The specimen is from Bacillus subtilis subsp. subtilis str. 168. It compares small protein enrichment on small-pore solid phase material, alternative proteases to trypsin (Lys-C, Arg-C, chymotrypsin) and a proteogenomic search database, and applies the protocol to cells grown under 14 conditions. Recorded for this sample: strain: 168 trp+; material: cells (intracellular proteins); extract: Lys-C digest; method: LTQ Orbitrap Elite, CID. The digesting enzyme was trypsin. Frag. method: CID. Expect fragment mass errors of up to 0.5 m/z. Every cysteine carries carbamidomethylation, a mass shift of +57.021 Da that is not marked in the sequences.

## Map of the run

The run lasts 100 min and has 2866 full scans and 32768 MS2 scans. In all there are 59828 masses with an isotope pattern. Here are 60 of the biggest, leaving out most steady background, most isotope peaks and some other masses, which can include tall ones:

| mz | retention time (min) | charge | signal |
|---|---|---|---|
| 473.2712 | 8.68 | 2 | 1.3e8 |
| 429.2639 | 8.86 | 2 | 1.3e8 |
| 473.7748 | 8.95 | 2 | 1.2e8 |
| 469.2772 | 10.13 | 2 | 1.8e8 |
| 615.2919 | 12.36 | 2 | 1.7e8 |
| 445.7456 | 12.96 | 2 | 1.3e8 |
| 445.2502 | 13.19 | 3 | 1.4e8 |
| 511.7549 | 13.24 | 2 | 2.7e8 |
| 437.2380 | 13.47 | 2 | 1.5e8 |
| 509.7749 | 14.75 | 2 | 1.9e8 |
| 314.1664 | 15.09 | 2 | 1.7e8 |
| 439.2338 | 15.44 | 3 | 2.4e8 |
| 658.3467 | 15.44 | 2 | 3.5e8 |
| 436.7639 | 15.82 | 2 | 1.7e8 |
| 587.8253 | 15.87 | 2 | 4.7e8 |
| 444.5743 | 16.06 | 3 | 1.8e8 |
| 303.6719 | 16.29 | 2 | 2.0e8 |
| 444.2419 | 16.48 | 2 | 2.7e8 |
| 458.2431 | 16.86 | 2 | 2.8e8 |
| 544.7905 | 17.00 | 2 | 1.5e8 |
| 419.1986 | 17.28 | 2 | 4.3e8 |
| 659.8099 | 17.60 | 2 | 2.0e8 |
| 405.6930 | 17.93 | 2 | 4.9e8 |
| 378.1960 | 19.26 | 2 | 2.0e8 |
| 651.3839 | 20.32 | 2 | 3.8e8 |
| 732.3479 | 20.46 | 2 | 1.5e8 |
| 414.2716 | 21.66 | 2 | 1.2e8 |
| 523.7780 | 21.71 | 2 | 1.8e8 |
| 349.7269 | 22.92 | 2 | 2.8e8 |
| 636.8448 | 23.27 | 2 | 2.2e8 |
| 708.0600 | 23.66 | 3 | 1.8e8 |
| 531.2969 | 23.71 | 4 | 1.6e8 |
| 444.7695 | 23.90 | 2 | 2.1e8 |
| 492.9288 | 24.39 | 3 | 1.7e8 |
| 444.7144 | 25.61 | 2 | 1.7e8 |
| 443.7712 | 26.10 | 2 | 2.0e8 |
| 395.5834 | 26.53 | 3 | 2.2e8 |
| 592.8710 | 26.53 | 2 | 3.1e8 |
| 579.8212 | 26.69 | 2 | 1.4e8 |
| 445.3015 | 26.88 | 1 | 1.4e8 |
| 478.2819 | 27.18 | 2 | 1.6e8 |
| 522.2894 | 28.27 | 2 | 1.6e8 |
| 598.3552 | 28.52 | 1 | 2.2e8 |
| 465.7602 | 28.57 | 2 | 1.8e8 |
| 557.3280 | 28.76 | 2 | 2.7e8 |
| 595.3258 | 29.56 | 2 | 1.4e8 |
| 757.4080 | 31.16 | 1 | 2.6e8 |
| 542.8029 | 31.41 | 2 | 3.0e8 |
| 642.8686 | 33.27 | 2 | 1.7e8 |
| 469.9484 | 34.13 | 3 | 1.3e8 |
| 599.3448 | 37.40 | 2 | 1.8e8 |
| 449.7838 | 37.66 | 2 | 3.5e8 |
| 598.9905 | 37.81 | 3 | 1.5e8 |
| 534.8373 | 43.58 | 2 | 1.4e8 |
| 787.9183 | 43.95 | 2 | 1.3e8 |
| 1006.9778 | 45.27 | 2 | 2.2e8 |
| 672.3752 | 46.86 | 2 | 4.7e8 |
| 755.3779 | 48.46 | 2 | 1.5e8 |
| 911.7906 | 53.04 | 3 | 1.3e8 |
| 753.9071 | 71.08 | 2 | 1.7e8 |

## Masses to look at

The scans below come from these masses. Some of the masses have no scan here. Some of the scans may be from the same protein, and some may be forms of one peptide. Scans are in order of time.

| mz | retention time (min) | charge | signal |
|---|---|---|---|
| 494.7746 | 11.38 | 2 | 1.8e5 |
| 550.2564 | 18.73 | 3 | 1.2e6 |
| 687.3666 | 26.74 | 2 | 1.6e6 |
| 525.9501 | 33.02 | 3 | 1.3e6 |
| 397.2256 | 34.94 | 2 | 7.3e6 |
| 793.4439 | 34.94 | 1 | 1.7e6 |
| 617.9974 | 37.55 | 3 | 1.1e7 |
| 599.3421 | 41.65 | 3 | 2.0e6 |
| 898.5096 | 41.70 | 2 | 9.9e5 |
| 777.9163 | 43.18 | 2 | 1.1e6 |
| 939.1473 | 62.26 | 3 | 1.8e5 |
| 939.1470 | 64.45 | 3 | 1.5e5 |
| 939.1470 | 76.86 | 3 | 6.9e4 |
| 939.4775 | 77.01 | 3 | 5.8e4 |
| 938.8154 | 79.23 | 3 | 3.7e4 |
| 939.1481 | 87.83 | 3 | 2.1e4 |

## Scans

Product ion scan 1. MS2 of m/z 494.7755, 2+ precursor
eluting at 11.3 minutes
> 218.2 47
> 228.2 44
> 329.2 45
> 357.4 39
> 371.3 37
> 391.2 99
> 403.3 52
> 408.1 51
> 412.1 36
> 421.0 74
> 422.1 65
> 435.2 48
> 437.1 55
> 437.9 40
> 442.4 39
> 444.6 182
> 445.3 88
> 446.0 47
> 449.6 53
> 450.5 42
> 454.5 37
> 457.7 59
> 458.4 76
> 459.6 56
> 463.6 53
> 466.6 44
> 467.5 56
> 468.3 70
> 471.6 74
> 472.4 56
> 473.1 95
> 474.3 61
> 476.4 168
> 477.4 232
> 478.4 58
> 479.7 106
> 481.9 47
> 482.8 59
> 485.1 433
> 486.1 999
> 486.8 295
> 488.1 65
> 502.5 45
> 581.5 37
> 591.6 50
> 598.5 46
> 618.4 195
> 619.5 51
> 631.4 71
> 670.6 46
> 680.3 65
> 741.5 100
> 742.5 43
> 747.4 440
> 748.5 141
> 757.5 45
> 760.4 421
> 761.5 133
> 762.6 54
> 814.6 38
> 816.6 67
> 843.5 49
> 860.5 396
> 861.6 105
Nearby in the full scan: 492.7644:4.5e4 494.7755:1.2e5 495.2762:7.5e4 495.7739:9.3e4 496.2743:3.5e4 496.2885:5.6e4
Sequence: KLENLSER 98%
Fragment ions: 371.3 (b3), 391.2 (y3), 468.3 (b4-NH3), 486.1 (p-H2O++), 598.5 (b5), 618.4 (y5), 619.5 (y5 M+1), 747.4 (y6), 748.5 (y6 M+1), 814.6 (b7), 860.5 (y7), 861.6 (y7 M+1)

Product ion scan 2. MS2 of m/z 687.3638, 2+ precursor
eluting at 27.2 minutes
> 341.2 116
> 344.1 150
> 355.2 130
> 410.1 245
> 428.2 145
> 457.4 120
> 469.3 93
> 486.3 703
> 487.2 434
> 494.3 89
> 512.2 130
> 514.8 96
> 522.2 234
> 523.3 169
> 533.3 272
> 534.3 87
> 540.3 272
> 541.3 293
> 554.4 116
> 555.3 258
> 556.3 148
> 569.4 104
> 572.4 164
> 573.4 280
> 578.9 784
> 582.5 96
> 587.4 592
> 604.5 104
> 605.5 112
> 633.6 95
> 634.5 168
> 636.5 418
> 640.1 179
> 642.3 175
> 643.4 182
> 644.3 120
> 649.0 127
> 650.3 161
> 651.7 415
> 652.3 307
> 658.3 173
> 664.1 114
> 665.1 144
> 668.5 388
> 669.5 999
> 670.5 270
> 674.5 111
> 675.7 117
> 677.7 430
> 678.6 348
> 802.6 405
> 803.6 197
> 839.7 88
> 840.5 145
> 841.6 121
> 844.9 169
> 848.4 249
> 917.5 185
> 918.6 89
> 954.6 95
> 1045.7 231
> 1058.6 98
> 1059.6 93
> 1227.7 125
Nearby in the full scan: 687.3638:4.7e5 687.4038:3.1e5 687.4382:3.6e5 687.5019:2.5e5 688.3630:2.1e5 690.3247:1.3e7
Sequence: AEQGADLRICLK 99%
Fragment ions: 457.4 (b5), 533.3 (y4), 534.3 (y4 M+1), 555.3 (b6-NH3), 572.4 (b6), 587.4 (y10++), 651.7 (y11++), 802.6 (y6), 803.6 (y6 M+1), 917.5 (y7), 918.6 (y7 M+1), 954.6 (b9), 1045.7 (y9), 1227.7 (b11)

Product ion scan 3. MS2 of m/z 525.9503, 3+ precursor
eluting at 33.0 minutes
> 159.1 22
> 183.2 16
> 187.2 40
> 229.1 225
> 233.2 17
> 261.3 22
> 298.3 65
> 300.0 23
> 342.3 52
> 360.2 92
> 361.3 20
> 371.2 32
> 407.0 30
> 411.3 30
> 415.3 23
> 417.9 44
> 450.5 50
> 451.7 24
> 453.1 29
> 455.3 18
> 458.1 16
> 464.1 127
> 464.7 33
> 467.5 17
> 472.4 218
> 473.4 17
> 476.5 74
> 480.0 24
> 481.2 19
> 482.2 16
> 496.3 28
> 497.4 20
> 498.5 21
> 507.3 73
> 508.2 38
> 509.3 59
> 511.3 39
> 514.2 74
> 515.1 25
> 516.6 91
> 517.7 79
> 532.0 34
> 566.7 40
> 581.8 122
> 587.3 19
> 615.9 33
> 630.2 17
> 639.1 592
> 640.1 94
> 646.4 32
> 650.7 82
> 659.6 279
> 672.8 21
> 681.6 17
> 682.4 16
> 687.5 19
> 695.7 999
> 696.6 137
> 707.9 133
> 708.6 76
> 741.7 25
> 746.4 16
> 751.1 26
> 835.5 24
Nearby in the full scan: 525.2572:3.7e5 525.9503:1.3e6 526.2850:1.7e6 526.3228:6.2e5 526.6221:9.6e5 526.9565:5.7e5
Sequence: GEIDVYSAPVLREK 99%
Fragment ions: 159.1 (a2), 187.2 (b2), 300.0 (b3), 464.1 (y12+++), 496.3 (b5-H2O), 514.2 (b5), 515.1 (b5 M+1), 516.6 (b10++), 532.0 (y9++), 581.8 (y10++), 639.1 (y11++), 650.7 (b12++), 695.7 (y12++), 835.5 (b8)

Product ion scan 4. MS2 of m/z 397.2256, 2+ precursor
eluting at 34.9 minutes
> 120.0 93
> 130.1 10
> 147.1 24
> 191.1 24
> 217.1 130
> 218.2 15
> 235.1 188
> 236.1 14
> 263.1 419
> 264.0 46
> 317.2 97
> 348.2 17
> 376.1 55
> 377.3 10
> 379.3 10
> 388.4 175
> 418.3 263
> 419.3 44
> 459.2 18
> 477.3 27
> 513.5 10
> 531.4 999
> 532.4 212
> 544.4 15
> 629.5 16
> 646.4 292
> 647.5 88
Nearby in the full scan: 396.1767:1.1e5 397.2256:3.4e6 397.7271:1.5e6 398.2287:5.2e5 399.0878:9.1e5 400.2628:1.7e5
Sequence: FDITGLK 99%
Fragment ions: 147.1 (y1), 235.1 (a2), 263.1 (b2), 317.2 (y3), 348.2 (a3), 376.1 (b3), 377.3 (b3 M+1), 388.4 (p-H2O++), 418.3 (y4), 419.3 (y4 M+1), 459.2 (b4-H2O), 477.3 (b4), 531.4 (y5), 532.4 (y5 M+1), 646.4 (y6), 647.5 (y6 M+1)

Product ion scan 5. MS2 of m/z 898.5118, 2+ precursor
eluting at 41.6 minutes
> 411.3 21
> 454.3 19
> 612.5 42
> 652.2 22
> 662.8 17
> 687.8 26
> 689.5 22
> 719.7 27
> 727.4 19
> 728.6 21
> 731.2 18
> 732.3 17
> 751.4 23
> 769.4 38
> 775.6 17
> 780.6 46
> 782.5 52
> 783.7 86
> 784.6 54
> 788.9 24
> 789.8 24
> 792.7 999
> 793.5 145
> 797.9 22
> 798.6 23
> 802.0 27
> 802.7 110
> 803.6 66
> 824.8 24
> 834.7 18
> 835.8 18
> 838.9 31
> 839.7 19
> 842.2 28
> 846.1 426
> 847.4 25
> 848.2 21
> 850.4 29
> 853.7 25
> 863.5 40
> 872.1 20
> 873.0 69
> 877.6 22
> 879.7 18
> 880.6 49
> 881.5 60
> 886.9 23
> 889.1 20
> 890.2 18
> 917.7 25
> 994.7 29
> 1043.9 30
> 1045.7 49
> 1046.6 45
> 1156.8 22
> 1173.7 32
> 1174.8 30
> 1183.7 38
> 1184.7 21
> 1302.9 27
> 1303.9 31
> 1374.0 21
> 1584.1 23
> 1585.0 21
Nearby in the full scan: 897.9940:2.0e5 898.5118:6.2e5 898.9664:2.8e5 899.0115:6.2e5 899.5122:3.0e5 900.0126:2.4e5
Against scan 2, the neutral mass is about 422.30 Da heavier. Recurring here: scan 2's y6, y7 and y9. Moved by the same mass: scan 2's b5 to 879.7 (b9 here), b6 to 994.7 (b10 here).
Sequence: LVPLAEQGADLRICLK 99%
Fragment ions: 689.5 (y5), 751.4 (b7), 780.6 (a8), 783.7 (y14-H2O++), 792.7 (y14++), 802.7 (y6), 803.6 (y6 M+1), 842.2 (y15++), 879.7 (b9), 917.7 (y7), 994.7 (b10), 1045.7 (y9), 1156.8 (y10-NH3), 1173.7 (y10), 1174.8 (y10 M+1), 1302.9 (y11), 1584.1 (y14), 1585.0 (y14 M+1)

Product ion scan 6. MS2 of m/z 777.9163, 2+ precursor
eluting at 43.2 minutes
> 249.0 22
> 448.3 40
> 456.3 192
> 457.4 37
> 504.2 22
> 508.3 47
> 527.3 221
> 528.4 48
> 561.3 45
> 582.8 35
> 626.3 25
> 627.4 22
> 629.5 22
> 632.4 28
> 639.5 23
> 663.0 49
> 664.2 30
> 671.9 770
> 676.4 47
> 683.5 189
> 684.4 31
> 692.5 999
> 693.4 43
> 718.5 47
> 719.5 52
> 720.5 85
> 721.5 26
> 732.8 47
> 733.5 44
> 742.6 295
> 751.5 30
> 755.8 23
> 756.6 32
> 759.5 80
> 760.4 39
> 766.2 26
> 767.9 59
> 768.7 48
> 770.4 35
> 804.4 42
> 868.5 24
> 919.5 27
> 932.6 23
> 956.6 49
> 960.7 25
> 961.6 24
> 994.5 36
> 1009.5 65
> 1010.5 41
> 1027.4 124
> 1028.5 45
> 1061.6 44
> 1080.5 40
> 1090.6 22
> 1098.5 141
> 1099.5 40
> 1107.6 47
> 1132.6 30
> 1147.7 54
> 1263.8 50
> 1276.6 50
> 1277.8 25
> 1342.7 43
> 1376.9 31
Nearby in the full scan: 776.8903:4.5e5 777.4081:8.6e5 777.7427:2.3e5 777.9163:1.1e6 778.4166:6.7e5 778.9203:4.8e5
Compared with scan 5, this peptide measures about 241.19 Da lighter. Shared peaks include that scan's b7 and b10. Shifted by that mass: that scan's y5 to 448.3 (y3 here), y6 to 561.3 (y4 here), y7 to 676.4 (y5 here), y9 to 804.4 (y7 here), y10 to 932.6 (y8 here).
Sequence: LVPLAEQGADLRIC 99%
Fragment ions: 448.3 (y3), 561.3 (y4), 671.9 (y12++), 676.4 (y5), 733.5 (b7-H2O), 751.5 (b7), 804.4 (y7), 932.6 (y8), 994.5 (b10), 1061.6 (y9), 1090.6 (b11-NH3), 1107.6 (b11), 1132.6 (y10), 1263.8 (b12), 1342.7 (y12), 1376.9 (b13)

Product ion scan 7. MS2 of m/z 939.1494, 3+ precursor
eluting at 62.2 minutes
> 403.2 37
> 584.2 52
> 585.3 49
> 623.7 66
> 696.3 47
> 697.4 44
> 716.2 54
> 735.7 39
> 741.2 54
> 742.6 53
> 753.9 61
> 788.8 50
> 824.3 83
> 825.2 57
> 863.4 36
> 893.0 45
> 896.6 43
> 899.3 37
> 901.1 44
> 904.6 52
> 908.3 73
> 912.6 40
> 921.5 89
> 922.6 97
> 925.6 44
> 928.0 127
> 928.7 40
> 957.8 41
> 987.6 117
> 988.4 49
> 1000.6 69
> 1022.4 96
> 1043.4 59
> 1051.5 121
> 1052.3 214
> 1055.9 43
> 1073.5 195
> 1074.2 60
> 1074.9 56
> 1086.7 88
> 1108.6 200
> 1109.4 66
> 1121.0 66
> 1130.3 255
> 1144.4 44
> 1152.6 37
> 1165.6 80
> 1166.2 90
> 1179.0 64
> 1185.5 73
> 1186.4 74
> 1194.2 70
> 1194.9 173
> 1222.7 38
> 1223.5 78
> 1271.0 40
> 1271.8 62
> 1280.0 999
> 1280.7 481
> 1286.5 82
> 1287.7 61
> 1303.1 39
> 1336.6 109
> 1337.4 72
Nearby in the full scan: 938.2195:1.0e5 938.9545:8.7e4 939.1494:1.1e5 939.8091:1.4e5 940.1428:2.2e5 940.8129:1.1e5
Sequence: QNENDIQVN[+0.9840]IAGEIDVYSAPVLREK 50%; else QNENDIQ[+0.9840]VNIAGEIDVYSAPVLREK 25%; else none of these 25%
Localization is not certain.
Fragment ions for the leading candidate: 584.2 (b5-NH3), 696.3 (b6-H2O), 824.3 (b7-H2O or y15++), 987.6 (y18++), 1051.5 (y19++), 1086.7 (b20++), 1108.6 (y20++), 1165.6 (y21++)

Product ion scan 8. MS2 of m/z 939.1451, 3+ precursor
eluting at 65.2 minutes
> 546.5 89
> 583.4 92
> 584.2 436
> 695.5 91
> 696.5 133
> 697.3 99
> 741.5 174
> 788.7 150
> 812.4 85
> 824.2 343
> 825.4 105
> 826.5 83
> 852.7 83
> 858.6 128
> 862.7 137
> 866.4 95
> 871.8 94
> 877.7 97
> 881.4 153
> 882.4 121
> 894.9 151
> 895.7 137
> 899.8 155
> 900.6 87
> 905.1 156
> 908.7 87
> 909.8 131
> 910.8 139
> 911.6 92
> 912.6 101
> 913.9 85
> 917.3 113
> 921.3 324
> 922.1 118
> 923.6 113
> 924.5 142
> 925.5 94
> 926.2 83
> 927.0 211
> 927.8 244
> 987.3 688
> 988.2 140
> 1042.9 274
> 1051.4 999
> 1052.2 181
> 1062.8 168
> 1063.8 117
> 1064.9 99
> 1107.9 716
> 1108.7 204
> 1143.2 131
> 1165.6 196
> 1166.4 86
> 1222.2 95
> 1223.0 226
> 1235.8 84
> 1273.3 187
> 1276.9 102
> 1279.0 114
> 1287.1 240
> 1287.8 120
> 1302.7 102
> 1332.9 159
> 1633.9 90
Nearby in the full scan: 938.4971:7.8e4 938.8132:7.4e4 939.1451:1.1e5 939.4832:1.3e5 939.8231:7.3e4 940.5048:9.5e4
Sequence: QNENDIQ[+0.9840]VNIAGEIDVYSAPVLREK 75%; else QNENDIQVN[+0.9840]IAGEIDVYSAPVLREK 10%
Localization is not certain.
Fragment ions for the leading candidate: 583.4 (b5-H2O), 584.2 (b5-NH3), 695.5 (y12++), 696.5 (b6-H2O), 741.5 (y6), 788.7 (y14++), 824.2 (y15++), 877.7 (b16++), 899.8 (y8), 924.5 (b8-H2O), 925.5 (b8-H2O M+1), 987.3 (y18++), 1051.4 (y19++), 1062.8 (y9), 1063.8 (y9 M+1), 1107.9 (y20++), 1223.0 (y22++), 1276.9 (y11)

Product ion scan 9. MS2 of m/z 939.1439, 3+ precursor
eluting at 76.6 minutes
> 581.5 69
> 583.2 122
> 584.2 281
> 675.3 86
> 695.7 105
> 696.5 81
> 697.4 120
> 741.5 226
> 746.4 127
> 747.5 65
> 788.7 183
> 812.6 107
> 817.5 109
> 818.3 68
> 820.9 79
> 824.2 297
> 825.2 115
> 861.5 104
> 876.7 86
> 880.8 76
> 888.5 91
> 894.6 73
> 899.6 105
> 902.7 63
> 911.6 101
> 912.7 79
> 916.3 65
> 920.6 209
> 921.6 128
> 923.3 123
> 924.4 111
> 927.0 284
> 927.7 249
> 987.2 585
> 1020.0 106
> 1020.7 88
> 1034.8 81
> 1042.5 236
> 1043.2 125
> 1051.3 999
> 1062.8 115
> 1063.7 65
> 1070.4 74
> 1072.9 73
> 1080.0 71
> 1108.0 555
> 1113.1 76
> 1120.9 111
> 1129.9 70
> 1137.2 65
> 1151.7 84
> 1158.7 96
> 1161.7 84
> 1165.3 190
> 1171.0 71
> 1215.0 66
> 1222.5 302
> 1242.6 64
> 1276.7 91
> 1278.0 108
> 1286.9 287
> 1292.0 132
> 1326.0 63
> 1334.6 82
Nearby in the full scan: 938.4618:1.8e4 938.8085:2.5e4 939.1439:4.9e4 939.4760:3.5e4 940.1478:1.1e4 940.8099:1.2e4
Sequence: QNENDIQVNIAGEIDVYSAPVLREK as its M+1 isotope 50%; else QNENDIQVN[+0.9840]IAGEIDVYSAPVLREK 20%; else QNENDIQ[+0.9840]VNIAGEIDVYSAPVLREK 10%; else none of these 20%
Fragment ions for the leading candidate: 583.2 (b5-H2O), 584.2 (b5-NH3), 697.4 (b6-NH3), 741.5 (y6), 788.7 (y14++), 812.6 (y7), 824.2 (y15++), 880.8 (y16++), 899.6 (y8), 987.2 (y18++), 1051.3 (y19++), 1062.8 (y9), 1063.7 (y9 M+1), 1108.0 (y20++), 1161.7 (y10), 1165.3 (y21++), 1222.5 (y22++), 1276.7 (y11), 1286.9 (y23++), 1334.6 (b24++ or y24-H2O++)

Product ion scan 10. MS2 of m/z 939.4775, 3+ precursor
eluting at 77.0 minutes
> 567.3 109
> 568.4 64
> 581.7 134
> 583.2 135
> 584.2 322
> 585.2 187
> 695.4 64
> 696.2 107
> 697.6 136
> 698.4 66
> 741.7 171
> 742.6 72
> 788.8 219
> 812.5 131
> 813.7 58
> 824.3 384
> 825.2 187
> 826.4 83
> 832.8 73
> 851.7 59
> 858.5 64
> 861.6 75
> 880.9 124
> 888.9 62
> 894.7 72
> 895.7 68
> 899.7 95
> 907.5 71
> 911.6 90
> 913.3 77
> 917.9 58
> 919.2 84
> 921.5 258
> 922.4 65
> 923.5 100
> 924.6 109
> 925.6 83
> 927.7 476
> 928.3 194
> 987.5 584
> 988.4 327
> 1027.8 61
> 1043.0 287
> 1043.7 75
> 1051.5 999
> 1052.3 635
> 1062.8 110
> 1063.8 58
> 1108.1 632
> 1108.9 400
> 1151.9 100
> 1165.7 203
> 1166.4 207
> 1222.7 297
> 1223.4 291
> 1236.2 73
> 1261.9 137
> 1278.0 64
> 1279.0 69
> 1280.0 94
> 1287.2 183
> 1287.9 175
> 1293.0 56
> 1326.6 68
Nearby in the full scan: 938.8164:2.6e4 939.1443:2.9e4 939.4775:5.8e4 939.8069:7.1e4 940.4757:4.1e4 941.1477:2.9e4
Sequence: QNENDIQ[+0.9840]VNIAGEIDVYSAPVLREK as its M+1 isotope 85%; else none of these 15%
Fragment ions: 583.2 (b5-H2O), 584.2 (b5-NH3), 695.4 (y12++), 696.2 (b6-H2O), 788.8 (y14++), 812.5 (y7), 813.7 (y7 M+1), 824.3 (y15++), 880.9 (y16++), 899.7 (y8), 987.5 (y18++), 1051.5 (y19++), 1062.8 (y9), 1063.8 (y9 M+1), 1108.1 (y20++), 1165.7 (y21++), 1222.7 (y22++ or b11-H2O), 1287.2 (y23++)

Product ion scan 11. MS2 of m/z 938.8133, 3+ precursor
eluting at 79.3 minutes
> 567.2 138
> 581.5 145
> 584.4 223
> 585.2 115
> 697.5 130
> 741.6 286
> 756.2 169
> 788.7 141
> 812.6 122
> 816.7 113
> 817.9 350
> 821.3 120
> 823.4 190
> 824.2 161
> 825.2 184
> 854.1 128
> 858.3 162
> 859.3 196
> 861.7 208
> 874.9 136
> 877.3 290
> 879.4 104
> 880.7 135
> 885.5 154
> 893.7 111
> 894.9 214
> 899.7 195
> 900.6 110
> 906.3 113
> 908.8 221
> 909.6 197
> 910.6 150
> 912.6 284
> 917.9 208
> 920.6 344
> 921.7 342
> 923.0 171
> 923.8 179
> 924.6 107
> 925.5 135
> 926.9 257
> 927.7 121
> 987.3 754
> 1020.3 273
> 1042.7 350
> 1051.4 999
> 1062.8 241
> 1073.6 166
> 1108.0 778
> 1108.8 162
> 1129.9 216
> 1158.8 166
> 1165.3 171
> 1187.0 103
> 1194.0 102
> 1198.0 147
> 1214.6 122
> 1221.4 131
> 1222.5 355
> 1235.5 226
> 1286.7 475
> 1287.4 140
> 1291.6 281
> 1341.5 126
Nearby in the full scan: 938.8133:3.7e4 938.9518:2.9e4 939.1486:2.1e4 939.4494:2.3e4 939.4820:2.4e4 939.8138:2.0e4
Sequence: QNENDIQVNIAGEIDVYSAPVLREK 99%
Fragment ions: 741.6 (y6), 788.7 (y14++), 812.6 (y7), 880.7 (y16++), 899.7 (y8), 900.6 (y8 M+1), 987.3 (y18++), 1051.4 (y19++), 1108.0 (y20++), 1165.3 (y21++), 1222.5 (y22++), 1286.7 (y23++)

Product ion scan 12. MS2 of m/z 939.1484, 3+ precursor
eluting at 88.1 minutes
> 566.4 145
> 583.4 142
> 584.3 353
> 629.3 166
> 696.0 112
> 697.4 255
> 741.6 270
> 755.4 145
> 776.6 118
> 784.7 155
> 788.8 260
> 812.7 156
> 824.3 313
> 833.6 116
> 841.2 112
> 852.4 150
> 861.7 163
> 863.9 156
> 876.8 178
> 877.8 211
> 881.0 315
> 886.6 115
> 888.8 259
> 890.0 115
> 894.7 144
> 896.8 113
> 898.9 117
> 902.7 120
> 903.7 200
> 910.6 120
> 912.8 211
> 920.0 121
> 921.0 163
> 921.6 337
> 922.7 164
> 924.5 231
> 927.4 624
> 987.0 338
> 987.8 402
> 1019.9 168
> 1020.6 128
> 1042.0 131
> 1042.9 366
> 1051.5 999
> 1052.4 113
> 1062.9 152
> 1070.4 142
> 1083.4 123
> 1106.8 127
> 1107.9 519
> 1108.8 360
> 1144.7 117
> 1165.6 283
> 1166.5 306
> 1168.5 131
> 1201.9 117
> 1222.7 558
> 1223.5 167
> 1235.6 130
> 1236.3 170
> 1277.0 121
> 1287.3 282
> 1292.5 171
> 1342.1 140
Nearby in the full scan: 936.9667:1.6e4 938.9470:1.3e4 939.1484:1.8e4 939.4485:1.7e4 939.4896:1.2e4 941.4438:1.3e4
Sequence: QNENDIQVNIAGEIDVYSAPVLREK as its M+1 isotope 15%; else QNENDIQ[+0.9840]VNIAGEIDVYSAPVLREK 10%; else QNENDIQVN[+0.9840]IAGEIDVYSAPVLREK 5%; else none of these 70%
Fragment ions for the leading candidate: 741.6 (y6), 788.8 (y14++), 824.3 (y15++ or b7-H2O), 876.8 (b16++), 881.0 (y16++), 987.0 (y18++), 1051.5 (y19++), 1107.9 (y20++), 1168.5 (b10)

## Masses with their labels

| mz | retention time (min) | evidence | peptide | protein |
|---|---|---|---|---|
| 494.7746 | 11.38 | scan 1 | KLENLSER | rsbV |
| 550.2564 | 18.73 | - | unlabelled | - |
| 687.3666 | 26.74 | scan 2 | AEQGADLRICLK | rsbV |
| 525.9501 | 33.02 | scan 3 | GEIDVYSAPVLREK | rsbV |
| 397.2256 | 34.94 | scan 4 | FDITGLK | rsbV |
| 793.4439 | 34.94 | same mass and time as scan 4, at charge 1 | FDITGLK | rsbV |
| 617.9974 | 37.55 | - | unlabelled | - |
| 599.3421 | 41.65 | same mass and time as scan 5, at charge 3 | LVPLAEQGADLRICLK | rsbV |
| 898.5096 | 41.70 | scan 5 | LVPLAEQGADLRICLK | rsbV |
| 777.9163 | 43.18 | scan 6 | LVPLAEQGADLRIC | rsbV |
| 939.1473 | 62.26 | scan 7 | QNENDIQVN[+0.9840]IAGEIDVYSAPVLREK (uncertain) | rsbV, if the peptide is right |
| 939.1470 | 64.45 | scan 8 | QNENDIQ[+0.9840]VNIAGEIDVYSAPVLREK (site uncertain) | rsbV |
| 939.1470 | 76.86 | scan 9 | QNENDIQVNIAGEIDVYSAPVLREK as its M+1 isotope (modification uncertain) | rsbV |
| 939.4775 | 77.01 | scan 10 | QNENDIQ[+0.9840]VNIAGEIDVYSAPVLREK as its M+1 isotope | rsbV |
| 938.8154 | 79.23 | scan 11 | QNENDIQVNIAGEIDVYSAPVLREK | rsbV |
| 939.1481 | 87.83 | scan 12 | QNENDIQVNIAGEIDVYSAPVLREK as its M+1 isotope (only a guess) | rsbV, if the peptide is right |

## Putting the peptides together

- Scans 1, 2, 3, 4, 5, 6, 8, 9, 10 and 11: 7 peptides of Anti-sigma-B factor antagonist (rsbV, P17903). These scans cover residues 9-49, 77-84 and 89-95 of its 109 residues. Scans 7 and 12 may belong here too.